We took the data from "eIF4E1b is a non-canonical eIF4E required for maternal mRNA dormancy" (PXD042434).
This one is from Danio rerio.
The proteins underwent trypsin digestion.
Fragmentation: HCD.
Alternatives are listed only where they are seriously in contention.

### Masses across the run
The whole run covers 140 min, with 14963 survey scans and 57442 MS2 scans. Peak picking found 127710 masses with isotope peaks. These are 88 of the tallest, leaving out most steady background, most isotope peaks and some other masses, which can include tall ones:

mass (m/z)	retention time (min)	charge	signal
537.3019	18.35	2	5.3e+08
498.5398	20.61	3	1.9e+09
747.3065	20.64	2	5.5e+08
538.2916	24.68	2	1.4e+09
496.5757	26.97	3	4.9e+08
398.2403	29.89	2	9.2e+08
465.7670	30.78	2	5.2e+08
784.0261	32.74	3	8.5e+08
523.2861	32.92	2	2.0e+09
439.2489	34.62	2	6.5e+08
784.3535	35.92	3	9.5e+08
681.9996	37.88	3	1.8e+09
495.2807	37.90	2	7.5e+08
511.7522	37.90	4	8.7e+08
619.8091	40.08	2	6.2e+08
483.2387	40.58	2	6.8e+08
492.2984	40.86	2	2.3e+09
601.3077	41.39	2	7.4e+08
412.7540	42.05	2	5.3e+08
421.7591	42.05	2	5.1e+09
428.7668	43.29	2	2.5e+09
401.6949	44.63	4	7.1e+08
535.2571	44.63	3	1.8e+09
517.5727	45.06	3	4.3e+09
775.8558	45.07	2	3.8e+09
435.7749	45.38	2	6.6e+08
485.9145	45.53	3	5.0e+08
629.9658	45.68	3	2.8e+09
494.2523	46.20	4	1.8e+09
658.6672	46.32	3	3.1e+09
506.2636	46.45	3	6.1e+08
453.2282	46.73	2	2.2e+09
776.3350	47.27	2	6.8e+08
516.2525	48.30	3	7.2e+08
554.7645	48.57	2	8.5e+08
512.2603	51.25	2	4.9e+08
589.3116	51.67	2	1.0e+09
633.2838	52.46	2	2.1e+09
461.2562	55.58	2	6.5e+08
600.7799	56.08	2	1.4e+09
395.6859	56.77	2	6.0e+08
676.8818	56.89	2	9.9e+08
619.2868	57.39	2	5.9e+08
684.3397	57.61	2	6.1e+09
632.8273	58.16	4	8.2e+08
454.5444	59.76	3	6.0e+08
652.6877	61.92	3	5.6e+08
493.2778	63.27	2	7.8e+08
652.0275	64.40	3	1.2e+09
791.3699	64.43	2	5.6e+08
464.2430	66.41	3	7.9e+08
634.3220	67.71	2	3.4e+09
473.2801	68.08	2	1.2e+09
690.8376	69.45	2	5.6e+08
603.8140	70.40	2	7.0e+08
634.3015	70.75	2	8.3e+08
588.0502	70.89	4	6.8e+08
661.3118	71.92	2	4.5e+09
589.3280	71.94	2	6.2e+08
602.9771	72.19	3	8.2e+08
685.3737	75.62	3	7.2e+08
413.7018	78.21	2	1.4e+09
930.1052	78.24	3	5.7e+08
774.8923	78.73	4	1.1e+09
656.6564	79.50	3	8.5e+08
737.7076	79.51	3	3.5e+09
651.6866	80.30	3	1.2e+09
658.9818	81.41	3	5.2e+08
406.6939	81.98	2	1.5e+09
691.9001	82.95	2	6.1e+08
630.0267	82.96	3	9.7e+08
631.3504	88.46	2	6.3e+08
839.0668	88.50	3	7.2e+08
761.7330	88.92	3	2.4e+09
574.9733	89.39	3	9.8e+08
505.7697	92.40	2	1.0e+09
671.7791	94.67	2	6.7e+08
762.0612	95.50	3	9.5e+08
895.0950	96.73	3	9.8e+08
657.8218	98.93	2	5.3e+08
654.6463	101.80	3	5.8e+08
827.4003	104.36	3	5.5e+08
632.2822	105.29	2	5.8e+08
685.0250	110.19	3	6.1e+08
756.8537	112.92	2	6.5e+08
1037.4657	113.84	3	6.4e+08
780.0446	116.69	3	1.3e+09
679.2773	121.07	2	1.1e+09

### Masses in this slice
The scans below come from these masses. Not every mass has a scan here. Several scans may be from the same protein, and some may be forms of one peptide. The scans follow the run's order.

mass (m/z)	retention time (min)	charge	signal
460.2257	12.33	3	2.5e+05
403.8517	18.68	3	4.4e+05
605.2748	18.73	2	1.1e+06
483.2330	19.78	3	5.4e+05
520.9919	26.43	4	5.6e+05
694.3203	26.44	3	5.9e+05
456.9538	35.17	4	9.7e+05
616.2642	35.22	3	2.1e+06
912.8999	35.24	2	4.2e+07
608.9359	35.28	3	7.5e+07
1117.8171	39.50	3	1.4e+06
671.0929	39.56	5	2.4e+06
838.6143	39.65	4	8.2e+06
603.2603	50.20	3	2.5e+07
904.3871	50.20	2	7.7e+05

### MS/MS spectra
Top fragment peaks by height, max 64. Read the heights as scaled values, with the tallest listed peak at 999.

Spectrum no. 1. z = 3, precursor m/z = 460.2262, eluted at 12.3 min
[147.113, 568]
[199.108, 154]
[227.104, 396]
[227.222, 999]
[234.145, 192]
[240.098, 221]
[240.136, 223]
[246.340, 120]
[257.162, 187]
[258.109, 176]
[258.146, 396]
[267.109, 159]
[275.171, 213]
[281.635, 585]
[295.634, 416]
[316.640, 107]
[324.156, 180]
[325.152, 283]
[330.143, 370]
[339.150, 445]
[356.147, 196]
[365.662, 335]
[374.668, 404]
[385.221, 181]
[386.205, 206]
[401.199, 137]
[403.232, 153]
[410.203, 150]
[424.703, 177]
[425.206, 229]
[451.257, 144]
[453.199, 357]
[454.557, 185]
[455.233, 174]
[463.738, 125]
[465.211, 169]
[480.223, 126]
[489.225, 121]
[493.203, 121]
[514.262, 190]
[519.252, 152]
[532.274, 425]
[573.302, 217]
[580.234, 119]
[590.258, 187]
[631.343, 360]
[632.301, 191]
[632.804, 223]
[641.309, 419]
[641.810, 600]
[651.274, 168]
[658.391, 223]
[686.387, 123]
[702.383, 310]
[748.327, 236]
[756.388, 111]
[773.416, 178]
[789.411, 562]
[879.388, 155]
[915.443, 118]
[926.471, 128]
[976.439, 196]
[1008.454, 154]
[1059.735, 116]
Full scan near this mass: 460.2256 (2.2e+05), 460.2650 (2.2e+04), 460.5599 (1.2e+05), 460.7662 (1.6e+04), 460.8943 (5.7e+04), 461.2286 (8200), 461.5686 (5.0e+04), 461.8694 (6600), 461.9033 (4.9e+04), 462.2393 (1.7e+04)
Matched peaks: 147.11 is y1 +K | 275.17 is y2 +Q | 403.23 is y3 +Q | 532.27 is y4 +E | 631.34 is y5 +V | 702.38 is y6 +A | 789.41 is y7 +S | 926.47 is y8 +H | 463.74 is y8 2+ | 641.31 is y11 2+ +PEE | 324.16 is b3 +PPE | 453.20 is b4 +E | 590.26 is b5 +H | 295.63 is b5 2+ | 339.15 is b6 2+ +S | 748.33 is b7 +A | 374.67 is b7 2+ | 976.44 is b9 +VE | 257.16 is y2-H2O | 258.15 is y2-NH3 | 385.22 is y3-H2O | 386.21 is y3-NH3 | 514.26 is y4-H2O | 519.25 is y9-H2O 2+ | 632.30 is y11-H2O 2+ | 330.14 is b6-H2O 2+ | 365.66 is b7-H2O 2+ | 425.21 is a4 | 199.11 is internal-PE-CO | 227.10 is internal-PE | 240.10 is internal-EQ-H2O | 258.11 is internal-EQ | 267.11 is internal-EH | 356.15 is internal-PEE | 493.20 is internal-PEEH | 580.23 is internal-PEEHS | 651.27 is internal-PEEHSA | 632.80 is y11-H2O 2+ iso1 | 641.81 is y11 2+ iso1
Suggested sequence: PPEEHSAVEQQK (very high)

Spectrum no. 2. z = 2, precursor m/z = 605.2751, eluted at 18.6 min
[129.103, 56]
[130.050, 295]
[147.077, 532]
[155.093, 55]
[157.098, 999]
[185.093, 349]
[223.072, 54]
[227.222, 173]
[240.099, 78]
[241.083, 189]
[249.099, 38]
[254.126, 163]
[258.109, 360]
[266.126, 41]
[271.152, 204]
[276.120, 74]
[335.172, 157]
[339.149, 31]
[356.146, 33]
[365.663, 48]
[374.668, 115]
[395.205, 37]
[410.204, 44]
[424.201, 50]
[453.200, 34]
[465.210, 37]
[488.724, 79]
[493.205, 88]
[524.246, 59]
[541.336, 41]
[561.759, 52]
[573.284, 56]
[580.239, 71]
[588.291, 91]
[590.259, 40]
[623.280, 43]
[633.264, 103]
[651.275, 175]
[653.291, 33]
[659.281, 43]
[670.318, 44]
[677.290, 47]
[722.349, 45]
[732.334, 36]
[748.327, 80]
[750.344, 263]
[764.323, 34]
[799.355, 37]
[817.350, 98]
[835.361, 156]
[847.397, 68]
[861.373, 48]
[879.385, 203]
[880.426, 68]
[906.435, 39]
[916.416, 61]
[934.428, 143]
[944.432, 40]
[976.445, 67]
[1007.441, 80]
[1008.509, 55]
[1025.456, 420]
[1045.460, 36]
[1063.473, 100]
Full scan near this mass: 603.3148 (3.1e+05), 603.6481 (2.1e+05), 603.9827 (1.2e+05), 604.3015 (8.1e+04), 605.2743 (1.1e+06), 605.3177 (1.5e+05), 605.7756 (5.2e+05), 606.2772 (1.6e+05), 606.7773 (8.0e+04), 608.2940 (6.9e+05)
Matched peaks: 147.08 is y1 +Q | 276.12 is y2 +E | 670.32 is y6 | 799.36 is y7 +E | 1025.46 is y9 +PE | 561.76 is y10 2+ +P | 185.09 is b2 +SP | 677.29 is b6 | 339.15 is b6 2+ | 764.32 is b7 +S | 835.36 is b8 +A | 934.43 is b9 +V | 1063.47 is b10 +E | 130.05 is y1-NH3 | 258.11 is y2-H2O | 653.29 is y6-NH3 | 1007.44 is y9-H2O | 659.28 is b6-H2O | 817.35 is b8-H2O | 916.42 is b9-H2O | 1045.46 is b10-H2O | 157.10 is a2 | 906.44 is a9 | 356.15 is internal-PEE | 395.21 is internal-HSAV | 453.20 is internal-PPEE | 493.21 is internal-PEEH | 580.24 is internal-PEEHS | 590.26 is internal-PPEEH | 651.28 is internal-PEEHSA
Suggested sequence: SPPEEHSAVEQ (very high)

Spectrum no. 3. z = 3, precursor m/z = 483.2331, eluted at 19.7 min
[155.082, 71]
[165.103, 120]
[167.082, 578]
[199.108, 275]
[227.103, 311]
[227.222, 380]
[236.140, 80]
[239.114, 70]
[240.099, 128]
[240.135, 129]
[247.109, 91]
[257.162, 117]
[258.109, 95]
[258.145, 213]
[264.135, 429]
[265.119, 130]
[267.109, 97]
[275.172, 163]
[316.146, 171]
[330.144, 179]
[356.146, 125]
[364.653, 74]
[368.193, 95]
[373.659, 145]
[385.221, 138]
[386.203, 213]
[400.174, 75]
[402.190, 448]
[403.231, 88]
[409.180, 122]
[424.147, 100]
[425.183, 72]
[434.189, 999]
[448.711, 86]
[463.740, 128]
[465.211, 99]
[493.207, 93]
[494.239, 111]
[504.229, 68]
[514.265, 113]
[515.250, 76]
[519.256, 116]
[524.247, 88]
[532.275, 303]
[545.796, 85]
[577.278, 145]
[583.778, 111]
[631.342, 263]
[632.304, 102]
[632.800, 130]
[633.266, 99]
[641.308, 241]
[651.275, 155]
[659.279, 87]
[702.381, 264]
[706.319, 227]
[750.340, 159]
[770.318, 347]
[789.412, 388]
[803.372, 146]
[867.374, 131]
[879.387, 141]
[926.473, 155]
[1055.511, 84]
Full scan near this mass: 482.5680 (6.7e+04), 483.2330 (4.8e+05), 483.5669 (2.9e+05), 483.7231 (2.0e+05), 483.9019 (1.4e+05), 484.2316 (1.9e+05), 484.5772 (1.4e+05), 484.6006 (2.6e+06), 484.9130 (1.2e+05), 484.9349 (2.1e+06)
Matched peaks: 275.17 is y2 +QK | 403.23 is y3 +Q | 532.28 is y4 +E | 631.34 is y5 +V | 702.38 is y6 +A | 789.41 is y7 +S | 926.47 is y8 +H | 463.74 is y8 2+ | 519.26 is y9 2+ +E[-18.0106] | 583.78 is y10 2+ +E | 632.30 is y11 2+ +P | 659.28 is b6 | 330.14 is b6 2+ | 373.66 is b7 2+ +S | 409.18 is b8 2+ +A | 257.16 is y2-H2O | 258.15 is y2-NH3 | 385.22 is y3-H2O | 386.20 is y3-NH3 | 514.27 is y4-H2O | 515.25 is y4-NH3 | 167.08 is b2-H2O | 264.14 is b3-H2O | 364.65 is b7-H2O 2+ | 400.17 is b8-H2O 2+ | 633.27 is internal-PEE[-18.0106]HSA | 632.80 is y11 2+ iso1
Suggested sequence: SPPEE[-18.0106]HSAVEQQK (very low); or S[-18.0106]PPEEHSAVEQQK (very low); or SPPE[-18.0106]EHSAVEQQK (very low)
The doubt is over which residue is modified.

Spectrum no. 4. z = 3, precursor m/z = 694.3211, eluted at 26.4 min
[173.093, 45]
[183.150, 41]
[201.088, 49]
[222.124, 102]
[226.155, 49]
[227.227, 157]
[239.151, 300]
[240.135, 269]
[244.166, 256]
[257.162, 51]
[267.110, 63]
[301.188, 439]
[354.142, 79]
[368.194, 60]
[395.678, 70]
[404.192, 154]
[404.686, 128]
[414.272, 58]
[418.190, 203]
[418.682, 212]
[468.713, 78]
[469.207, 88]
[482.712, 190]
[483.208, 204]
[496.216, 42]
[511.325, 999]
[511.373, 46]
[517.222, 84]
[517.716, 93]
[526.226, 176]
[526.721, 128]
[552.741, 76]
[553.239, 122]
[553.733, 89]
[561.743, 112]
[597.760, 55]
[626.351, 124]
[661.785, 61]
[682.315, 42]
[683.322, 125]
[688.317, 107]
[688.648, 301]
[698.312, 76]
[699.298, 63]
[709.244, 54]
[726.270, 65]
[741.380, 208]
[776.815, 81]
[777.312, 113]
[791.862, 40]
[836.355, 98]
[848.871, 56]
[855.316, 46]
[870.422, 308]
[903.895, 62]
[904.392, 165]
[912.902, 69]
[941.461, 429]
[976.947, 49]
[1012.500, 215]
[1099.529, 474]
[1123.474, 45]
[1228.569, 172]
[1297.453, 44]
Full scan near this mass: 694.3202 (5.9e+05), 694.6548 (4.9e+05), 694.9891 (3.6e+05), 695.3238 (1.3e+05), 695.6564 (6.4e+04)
Matched peaks: 244.17 is y2 +PK | 301.19 is y3 +G | 414.27 is y4 +L | 511.33 is y5 +P | 626.35 is y6 +D | 741.38 is y7 +D | 870.42 is y8 +E | 941.46 is y9 +A | 1012.50 is y10 +A | 1099.53 is y11 +S | 1228.57 is y12 +E | 683.32 is y13 2+ +H | 848.87 is y16 2+ +DSE | 912.90 is y17 2+ +Q | 976.95 is y18 2+ +K | 257.16 is b2 +QK | 226.16 is y2-H2O | 903.90 is y17-H2O 2+ | 904.39 is y17-NH3 2+ | 239.15 is b2-H2O | 240.14 is b2-NH3 | 368.19 is b3-NH3 | 698.31 is b6-H2O | 699.30 is b6-NH3 | 836.36 is b7-NH3 | 418.19 is b7-H2O 2+ | 418.68 is b7-NH3 2+ | 482.71 is b8-H2O 2+ | 483.21 is b8-NH3 2+ | 526.23 is b9-H2O 2+ | 526.72 is b9-NH3 2+ | 1123.47 is b10-NH3 | 561.74 is b10-H2O 2+ | 597.76 is b11-NH3 2+ | 661.79 is b12-H2O 2+ | 776.82 is b14-H2O 2+ | 777.31 is b14-NH3 2+ | 688.32 is prec-H2O 3+ | 688.65 is prec-NH3 3+ | 173.09 is internal-AE-CO | 201.09 is internal-AE | 267.11 is internal-EH | 354.14 is internal-SEH
Suggested sequence: QKQDSEHESAAEDDPLGPK (very high)

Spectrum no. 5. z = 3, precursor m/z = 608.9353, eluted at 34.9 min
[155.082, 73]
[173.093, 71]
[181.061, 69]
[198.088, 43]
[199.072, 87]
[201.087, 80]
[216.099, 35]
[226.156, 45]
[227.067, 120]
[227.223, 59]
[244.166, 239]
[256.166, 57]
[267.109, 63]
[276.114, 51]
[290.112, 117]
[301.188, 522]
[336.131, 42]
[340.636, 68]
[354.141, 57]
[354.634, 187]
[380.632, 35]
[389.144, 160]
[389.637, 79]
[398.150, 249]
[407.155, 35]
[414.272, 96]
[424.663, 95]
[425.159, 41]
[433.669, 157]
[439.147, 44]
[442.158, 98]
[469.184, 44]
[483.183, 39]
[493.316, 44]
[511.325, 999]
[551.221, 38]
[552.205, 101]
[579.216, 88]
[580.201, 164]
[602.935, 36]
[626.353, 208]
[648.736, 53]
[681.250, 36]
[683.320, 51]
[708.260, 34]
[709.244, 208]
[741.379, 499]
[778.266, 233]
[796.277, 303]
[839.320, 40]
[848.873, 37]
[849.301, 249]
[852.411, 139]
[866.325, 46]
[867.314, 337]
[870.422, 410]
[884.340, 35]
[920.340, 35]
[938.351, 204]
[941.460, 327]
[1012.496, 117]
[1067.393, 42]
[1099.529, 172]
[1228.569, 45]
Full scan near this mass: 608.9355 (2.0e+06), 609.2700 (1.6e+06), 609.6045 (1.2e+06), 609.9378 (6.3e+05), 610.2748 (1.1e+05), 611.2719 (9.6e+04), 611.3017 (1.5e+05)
Compared with scan 4, this peptide measures about 256.16 Da lighter. The peaks in common include that scan's y7, y8, y9, y10, y11, y12, y13 2+ and y16 2+.
Matched peaks: 244.17 is y2 +PK | 301.19 is y3 +G | 414.27 is y4 +L | 511.33 is y5 +P | 256.17 is y5 2+ | 626.35 is y6 +D | 741.38 is y7 +D | 870.42 is y8 +E | 941.46 is y9 +A | 1012.50 is y10 +A | 1099.53 is y11 +S | 1228.57 is y12 +E | 683.32 is y13 2+ +H | 848.87 is y16 2+ +DSE | 407.16 is b7 2+ | 884.34 is b8 +A | 226.16 is y2-H2O | 852.41 is y8-H2O | 227.07 is b2-NH3 | 442.16 is b4-H2O | 579.22 is b5-H2O | 580.20 is b5-NH3 | 290.11 is b5-H2O 2+ | 708.26 is b6-H2O | 709.24 is b6-NH3 | 354.63 is b6-H2O 2+ | 796.28 is b7-NH3 | 398.15 is b7-H2O 2+ | 866.33 is b8-H2O | 867.31 is b8-NH3 | 433.67 is b8-H2O 2+ | 938.35 is b9-NH3 | 469.18 is b9-H2O 2+ | 1067.39 is b10-NH3 | 648.74 is b12-H2O 2+ | 216.10 is a2 | 602.94 is prec-H2O 3+ | 155.08 is internal-GP | 173.09 is internal-AE-CO | 201.09 is internal-AE | 267.11 is internal-EH | 336.13 is internal-SEH-H2O | 354.14 is internal-SEH | 483.18 is internal-SEHE
Suggested sequence: QDSEHESAAEDDPLGPK (very high)

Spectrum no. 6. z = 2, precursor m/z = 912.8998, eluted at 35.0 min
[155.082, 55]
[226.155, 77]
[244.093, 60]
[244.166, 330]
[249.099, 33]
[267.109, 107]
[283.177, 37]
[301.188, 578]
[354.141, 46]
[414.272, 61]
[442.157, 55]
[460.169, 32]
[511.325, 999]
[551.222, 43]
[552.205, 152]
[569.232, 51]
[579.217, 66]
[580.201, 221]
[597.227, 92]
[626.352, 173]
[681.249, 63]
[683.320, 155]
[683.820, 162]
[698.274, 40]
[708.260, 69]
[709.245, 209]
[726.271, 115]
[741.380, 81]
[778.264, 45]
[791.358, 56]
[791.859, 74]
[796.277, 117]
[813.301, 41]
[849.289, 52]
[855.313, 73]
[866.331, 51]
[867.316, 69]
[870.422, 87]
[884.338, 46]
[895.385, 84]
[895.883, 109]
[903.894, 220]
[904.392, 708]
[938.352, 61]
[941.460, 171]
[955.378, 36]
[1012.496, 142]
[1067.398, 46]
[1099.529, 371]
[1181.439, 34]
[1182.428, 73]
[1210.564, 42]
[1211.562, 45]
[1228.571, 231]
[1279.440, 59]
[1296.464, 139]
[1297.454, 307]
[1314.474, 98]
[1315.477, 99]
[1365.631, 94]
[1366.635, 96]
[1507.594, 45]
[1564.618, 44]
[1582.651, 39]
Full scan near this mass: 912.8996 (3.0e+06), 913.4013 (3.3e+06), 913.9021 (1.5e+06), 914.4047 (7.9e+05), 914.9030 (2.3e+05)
Same neutral mass as scan 5, at another charge and at about the same time. Recurring here: that scan's y6, y7, y8, y9, y10, y11, y12 and y13 2+.
Matched peaks: 244.17 is y2 +PK | 301.19 is y3 +G | 414.27 is y4 +L | 511.33 is y5 +P | 626.35 is y6 +D | 741.38 is y7 +D | 870.42 is y8 +E | 941.46 is y9 +A | 1012.50 is y10 +A | 1099.53 is y11 +S | 1228.57 is y12 +E | 1365.63 is y13 +H | 683.32 is y13 2+ | 791.36 is y15 2+ +SE | 244.09 is b2 +QD | 460.17 is b4 +SE | 597.23 is b5 +H | 726.27 is b6 +E | 813.30 is b7 +S | 884.34 is b8 +A | 955.38 is b9 +A | 1314.47 is b12 +EDD | 226.16 is y2-H2O | 283.18 is y3-H2O | 1210.56 is y12-H2O | 442.16 is b4-H2O | 579.22 is b5-H2O | 580.20 is b5-NH3 | 708.26 is b6-H2O | 709.25 is b6-NH3 | 796.28 is b7-NH3 | 866.33 is b8-H2O | 867.32 is b8-NH3 | 938.35 is b9-NH3 | 1067.40 is b10-NH3 | 1181.44 is b11-H2O | 1182.43 is b11-NH3 | 1296.46 is b12-H2O | 1297.45 is b12-NH3 | 1507.59 is b14-NH3 | 1564.62 is b15-NH3 | 569.23 is a5 | 698.27 is a6 | 903.89 is prec-H2O 2+ | 904.39 is prec-NH3 2+ | 155.08 is internal-GP | 249.10 is internal-EH-H2O | 267.11 is internal-EH | 354.14 is internal-SEH | 683.82 is y13 2+ iso1 | 791.86 is y15 2+ iso1 | 1211.56 is y12-H2O iso1 | 1315.48 is b12 iso1 | 1366.64 is y13 iso1
Suggested sequence: QDSEHESAAEDDPLGPK (very high)

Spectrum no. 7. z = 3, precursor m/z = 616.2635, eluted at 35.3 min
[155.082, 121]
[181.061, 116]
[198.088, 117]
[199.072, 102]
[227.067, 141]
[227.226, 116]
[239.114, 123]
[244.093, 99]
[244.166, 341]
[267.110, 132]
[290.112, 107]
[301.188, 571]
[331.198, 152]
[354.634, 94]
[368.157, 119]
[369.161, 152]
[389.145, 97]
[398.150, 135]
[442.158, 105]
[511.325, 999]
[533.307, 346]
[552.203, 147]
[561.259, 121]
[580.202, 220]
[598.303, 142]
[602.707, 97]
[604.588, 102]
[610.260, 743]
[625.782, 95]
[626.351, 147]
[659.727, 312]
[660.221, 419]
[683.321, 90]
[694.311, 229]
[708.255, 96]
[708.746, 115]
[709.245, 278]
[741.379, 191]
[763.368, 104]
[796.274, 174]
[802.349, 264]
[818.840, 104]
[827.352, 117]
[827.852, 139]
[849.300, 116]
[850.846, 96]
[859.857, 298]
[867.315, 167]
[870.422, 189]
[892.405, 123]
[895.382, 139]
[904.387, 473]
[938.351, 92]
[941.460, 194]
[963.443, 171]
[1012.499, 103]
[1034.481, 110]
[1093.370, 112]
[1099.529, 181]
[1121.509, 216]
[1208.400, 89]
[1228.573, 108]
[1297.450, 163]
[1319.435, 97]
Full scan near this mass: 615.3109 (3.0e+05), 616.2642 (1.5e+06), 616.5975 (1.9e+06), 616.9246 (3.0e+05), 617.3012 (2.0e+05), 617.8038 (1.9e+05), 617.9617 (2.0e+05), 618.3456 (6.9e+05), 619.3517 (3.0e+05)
Against scan 6, the neutral mass is about 21.98 Da heavier. Shared peaks include scan 6's y6, y7, y8, y9, y10, y11, y12 and y13 2+. Moved by the same mass, divided by the ion's charge: scan 6's y15 2+ to 802.35.
Matched peaks: 244.17 is y2 +PK | 301.19 is y3 +G | 511.33 is y5 +PL | 626.35 is y6 +D | 741.38 is y7 +D | 870.42 is y8 +E | 941.46 is y9 +A | 1012.50 is y10 +A | 1099.53 is y11 +S | 1228.57 is y12 +E | 683.32 is y13 2+ +H | 802.35 is y15 2+ +SE[+21.9819] | 859.86 is y16 2+ +D | 244.09 is b2 +QD | 850.85 is b16 2+ | 227.07 is b2-NH3 | 602.71 is b11-NH3 2+ | 1319.44 is b12-NH3 | 659.73 is b12-H2O 2+ | 660.22 is b12-NH3 2+ | 708.26 is b13-H2O 2+ | 708.75 is b13-NH3 2+ | 610.26 is prec-H2O 3+ | 155.08 is internal-GP | 239.11 is internal-HE-CO | 267.11 is internal-HE
Suggested sequence: QDSEHESAAEDDPLGPK + a sodium ion in place of a proton (+21.982 Da) (site open) (high)

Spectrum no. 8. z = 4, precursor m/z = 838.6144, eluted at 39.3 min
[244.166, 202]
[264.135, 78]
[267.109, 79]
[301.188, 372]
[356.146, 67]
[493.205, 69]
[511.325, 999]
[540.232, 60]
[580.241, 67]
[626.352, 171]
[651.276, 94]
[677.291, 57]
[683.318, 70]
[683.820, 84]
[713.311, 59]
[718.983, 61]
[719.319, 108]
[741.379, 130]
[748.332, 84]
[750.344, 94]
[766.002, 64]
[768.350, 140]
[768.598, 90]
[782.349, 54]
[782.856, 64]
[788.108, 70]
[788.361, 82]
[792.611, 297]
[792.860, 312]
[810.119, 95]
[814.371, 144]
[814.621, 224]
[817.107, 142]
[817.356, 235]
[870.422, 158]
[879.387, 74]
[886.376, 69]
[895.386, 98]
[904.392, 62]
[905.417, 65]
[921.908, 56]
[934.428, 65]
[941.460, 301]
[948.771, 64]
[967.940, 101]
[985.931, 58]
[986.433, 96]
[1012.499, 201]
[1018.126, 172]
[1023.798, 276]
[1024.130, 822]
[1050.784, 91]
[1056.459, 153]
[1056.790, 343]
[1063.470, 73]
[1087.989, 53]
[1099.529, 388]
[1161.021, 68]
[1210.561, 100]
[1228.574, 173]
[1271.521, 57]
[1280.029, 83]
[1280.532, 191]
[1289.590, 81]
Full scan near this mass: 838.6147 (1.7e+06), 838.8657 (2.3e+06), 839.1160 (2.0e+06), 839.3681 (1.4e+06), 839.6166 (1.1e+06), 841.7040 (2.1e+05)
Compared with scan 4, the neutral mass is about 1270.49 Da heavier. The peaks in common include that scan's y6, y7, y8, y9, y10, y11, y12 and y13 2+.
Matched peaks: 244.17 is y2 +PK | 301.19 is y3 +G | 511.33 is y5 +PL | 626.35 is y6 +D | 741.38 is y7 +D | 870.42 is y8 +E | 941.46 is y9 +A | 1012.50 is y10 +A | 1099.53 is y11 +S | 1228.57 is y12 +E | 683.32 is y13 2+ +H | 1056.46 is y28 3+ | 540.23 is b5 | 677.29 is b6 +H | 934.43 is b9 +SAV | 1063.47 is b10 +E | 1210.56 is y12-H2O | 782.35 is y15-H3PO4 2+ | 967.94 is y18-H3PO4 2+ | 264.14 is b3-H2O | 817.36 is b8-H2O | 267.11 is internal-EH | 356.15 is internal-PEE | 493.21 is internal-PEEH | 580.24 is internal-PEEHS | 651.28 is internal-PEEHSA | 683.82 is y13 2+ iso1 | 782.86 is y15-H3PO4 2+ iso1 | 1056.79 is y28 3+ iso1
Suggested sequence: SPPEEHSAVEQQKQDS[+79.9663]EHESAAEDDPLGPK (high)

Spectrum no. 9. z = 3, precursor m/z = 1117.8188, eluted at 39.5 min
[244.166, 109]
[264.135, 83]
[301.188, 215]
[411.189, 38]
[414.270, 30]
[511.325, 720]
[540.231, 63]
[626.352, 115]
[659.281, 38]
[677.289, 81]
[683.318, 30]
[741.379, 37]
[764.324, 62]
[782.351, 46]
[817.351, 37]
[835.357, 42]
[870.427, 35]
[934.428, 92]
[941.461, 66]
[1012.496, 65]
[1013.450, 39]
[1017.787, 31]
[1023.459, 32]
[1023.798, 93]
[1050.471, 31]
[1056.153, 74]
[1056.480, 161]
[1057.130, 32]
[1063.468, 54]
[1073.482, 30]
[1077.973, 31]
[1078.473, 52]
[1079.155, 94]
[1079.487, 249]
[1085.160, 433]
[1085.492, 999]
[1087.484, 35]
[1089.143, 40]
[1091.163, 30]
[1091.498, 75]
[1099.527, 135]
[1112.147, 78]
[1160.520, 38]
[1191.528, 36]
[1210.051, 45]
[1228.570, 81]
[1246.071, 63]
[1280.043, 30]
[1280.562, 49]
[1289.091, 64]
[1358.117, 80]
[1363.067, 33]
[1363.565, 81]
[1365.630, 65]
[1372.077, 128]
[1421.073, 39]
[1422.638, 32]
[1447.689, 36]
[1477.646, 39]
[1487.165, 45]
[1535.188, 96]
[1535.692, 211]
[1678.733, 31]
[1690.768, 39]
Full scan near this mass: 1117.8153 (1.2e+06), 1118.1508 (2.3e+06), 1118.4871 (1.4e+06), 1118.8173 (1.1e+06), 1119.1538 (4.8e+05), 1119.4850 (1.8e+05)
The same neutral mass as scan 8, in a different charge state and at about the same time. The peaks in common include that scan's y6, y7, y8, y9, y10, y11, y12 and y13 2+.
Matched peaks: 244.17 is y2 +PK | 301.19 is y3 +G | 414.27 is y4 +L | 511.33 is y5 +P | 626.35 is y6 +D | 741.38 is y7 +D | 870.43 is y8 +E | 941.46 is y9 +A | 1012.50 is y10 +A | 1099.53 is y11 +S | 1228.57 is y12 +E | 1365.63 is y13 +H | 683.32 is y13 2+ | 411.19 is b4 | 540.23 is b5 +E | 677.29 is b6 +H | 764.32 is b7 +S | 835.36 is b8 +A | 934.43 is b9 +V | 1063.47 is b10 +E | 1191.53 is b11 +Q | 1447.69 is b13 +QK | 1690.77 is b15 +QD | 1421.07 is b25 2+ | 1477.65 is y14-NH3 | 782.35 is y15-H3PO4 2+ | 1678.73 is y16-H3PO4 | 1160.52 is y21-H3PO4 2+ | 1210.05 is y22-H3PO4 2+ | 1289.09 is y24-H3PO4 2+ | 1535.19 is y28-H3PO4 2+ | 264.14 is b3-H2O | 659.28 is b6-H2O | 817.35 is b8-H2O | 1013.45 is b18-H3PO4 2+ | 1077.97 is b19-H3PO4 2+ | 1372.08 is b25-H3PO4 2+ | 1085.16 is prec-H3PO4 3+ | 1112.15 is prec-NH3 3+ | 1078.47 is b19-H3PO4 2+ iso1 | 1085.49 is prec-H3PO4 3+ iso1 | 1535.69 is y28-H3PO4 2+ iso1
Suggested sequence: SPPEEHSAVEQQKQDS[+79.9663]EHESAAEDDPLGPK (very high)

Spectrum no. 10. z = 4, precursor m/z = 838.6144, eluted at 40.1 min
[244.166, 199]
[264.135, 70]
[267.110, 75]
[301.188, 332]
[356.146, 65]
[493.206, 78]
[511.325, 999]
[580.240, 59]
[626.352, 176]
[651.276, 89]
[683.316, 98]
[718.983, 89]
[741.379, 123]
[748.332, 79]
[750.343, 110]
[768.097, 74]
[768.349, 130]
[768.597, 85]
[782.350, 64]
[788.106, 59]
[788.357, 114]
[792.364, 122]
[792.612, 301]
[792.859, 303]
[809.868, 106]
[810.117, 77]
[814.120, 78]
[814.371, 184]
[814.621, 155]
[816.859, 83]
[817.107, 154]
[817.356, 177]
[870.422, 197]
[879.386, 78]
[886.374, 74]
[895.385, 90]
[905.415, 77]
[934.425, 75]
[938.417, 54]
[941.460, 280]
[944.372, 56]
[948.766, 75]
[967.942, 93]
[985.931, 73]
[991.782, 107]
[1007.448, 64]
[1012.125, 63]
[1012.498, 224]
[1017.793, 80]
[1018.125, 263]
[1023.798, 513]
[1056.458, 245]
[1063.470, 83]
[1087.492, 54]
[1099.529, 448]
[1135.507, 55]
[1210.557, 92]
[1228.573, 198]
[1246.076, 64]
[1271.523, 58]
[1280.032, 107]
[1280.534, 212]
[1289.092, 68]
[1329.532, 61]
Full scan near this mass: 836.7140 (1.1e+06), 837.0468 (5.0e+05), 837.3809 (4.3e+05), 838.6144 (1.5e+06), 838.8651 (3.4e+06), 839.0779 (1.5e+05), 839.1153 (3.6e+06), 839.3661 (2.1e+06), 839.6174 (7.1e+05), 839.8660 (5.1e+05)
The same precursor as scan 8. Shared peaks include that scan's y7, y8, y9, y10, y11, y12, y13 2+ and y28 3+.
Matched peaks: 244.17 is y2 +PK | 301.19 is y3 +G | 511.33 is y5 +PL | 626.35 is y6 +D | 741.38 is y7 +D | 870.42 is y8 +E | 941.46 is y9 +A | 1012.50 is y10 +A | 1099.53 is y11 +S | 1228.57 is y12 +E | 683.32 is y13 2+ +H | 1056.46 is y28 3+ | 816.86 is y29 4+ +P | 934.43 is b9 | 1063.47 is b10 +E | 1210.56 is y12-H2O | 782.35 is y15-H3PO4 2+ | 944.37 is y17-NH3 2+ | 967.94 is y18-H3PO4 2+ | 1289.09 is y24-H3PO4 2+ | 264.14 is b3-H2O | 817.36 is b8-H2O | 814.12 is prec-H3PO4 4+ | 267.11 is internal-EH | 356.15 is internal-PEE | 493.21 is internal-PEEH | 580.24 is internal-PEEHS | 651.28 is internal-PEEHSA | 814.37 is prec-H3PO4 4+ iso1 | 814.62 is prec-H3PO4 4+ iso2 | 817.11 is y29 4+ iso1
Suggested sequence: SPPEEHSAVEQQKQDS[+79.9663]EHESAAEDDPLGPK (high)

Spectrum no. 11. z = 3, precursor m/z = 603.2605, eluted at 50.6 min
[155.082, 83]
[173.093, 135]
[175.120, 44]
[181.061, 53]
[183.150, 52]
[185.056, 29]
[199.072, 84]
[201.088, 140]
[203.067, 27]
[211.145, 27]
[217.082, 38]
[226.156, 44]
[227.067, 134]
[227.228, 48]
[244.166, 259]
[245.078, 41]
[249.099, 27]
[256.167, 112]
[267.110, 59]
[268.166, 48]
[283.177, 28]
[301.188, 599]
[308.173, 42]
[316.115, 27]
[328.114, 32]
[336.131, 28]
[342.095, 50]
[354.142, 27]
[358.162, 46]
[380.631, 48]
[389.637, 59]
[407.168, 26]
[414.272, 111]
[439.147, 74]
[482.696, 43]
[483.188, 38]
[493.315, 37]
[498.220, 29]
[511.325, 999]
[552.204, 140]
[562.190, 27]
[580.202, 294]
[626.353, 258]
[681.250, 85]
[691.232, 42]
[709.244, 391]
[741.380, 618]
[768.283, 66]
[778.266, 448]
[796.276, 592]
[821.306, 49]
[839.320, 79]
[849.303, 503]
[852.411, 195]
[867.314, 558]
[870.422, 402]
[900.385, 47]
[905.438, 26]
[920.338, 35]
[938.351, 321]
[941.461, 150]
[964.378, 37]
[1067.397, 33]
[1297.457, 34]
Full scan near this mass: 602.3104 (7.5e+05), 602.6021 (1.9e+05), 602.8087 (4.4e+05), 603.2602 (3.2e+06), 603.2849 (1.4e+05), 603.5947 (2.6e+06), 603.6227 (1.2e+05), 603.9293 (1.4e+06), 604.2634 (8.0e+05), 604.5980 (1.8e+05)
Compared with scan 5, this peptide measures about 17.02 Da lighter. The peaks in common include scan 5's y3, y4, y5, y5 2+, y6, y7, y8 and y9. Shifted by that mass: that scan's b8 to 867.31.
Matched peaks: 244.17 is y2 +PK | 301.19 is y3 +G | 414.27 is y4 +L | 511.33 is y5 +P | 256.17 is y5 2+ | 626.35 is y6 +D | 741.38 is y7 +D | 870.42 is y8 +E | 941.46 is y9 +A | 227.07 is b2 +[-17.0265]-QD | 580.20 is b5 +SEH | 709.24 is b6 +E | 796.28 is b7 +S | 867.31 is b8 +A | 938.35 is b9 +A | 1067.40 is b10 +E | 1297.46 is b12 +DD | 226.16 is y2-H2O | 283.18 is y3-H2O | 852.41 is y8-H2O | 562.19 is b5-H2O | 691.23 is b6-H2O | 778.27 is b7-H2O | 389.64 is b7-H2O 2+ | 849.30 is b8-H2O | 920.34 is b9-H2O | 199.07 is a2 | 552.20 is a5 | 681.25 is a6 | 768.28 is a7 | 839.32 is a8 | 155.08 is internal-GP | 173.09 is internal-AE-CO | 183.15 is internal-PL-CO | 185.06 is internal-DS-H2O | 201.09 is internal-AE | 203.07 is internal-DS | 211.15 is internal-PL | 217.08 is internal-SE | 245.08 is internal-ED | 249.10 is internal-EH-H2O | 267.11 is internal-EH | 268.17 is internal-PLG | 316.12 is internal-AED | 328.11 is internal-DDP | 336.13 is internal-SEH-H2O | 354.14 is internal-SEH | 483.19 is internal-SEHE
Suggested sequence: [-17.0265]-QDSEHESAAEDDPLGPK (very high)

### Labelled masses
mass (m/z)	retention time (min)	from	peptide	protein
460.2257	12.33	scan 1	PPEEHSAVEQQK	lsm14b
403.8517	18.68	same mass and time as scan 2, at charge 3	SPPEEHSAVEQ	lsm14b
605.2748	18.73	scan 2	SPPEEHSAVEQ	lsm14b
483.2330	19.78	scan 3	SPPEE[-18.0106]HSAVEQQK (site uncertain)	lsm14b
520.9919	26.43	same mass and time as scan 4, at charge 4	QKQDSEHESAAEDDPLGPK	lsm14b
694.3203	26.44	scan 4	QKQDSEHESAAEDDPLGPK	lsm14b
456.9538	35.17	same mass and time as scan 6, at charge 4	QDSEHESAAEDDPLGPK	lsm14b
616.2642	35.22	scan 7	QDSEHESAAEDDPLGPK plus a sodium ion in place of a proton (+21.982 Da), site not determined	lsm14b
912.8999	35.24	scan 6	QDSEHESAAEDDPLGPK	lsm14b
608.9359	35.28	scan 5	QDSEHESAAEDDPLGPK	lsm14b
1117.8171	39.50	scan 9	SPPEEHSAVEQQKQDS[+79.9663]EHESAAEDDPLGPK	lsm14b
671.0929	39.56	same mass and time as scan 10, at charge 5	SPPEEHSAVEQQKQDS[+79.9663]EHESAAEDDPLGPK	lsm14b
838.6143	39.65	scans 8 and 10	SPPEEHSAVEQQKQDS[+79.9663]EHESAAEDDPLGPK	lsm14b
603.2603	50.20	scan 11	[-17.0265]-QDSEHESAAEDDPLGPK	lsm14b
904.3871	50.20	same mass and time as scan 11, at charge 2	[-17.0265]-QDSEHESAAEDDPLGPK	lsm14b

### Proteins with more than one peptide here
- Scans 1, 2, 3, 4, 5, 6, 7, 8, 9, 10 and 11: 6 peptides of Zgc:55673 protein (lsm14b, A8E580). These scans cover residues 279-308 of its 380 residues.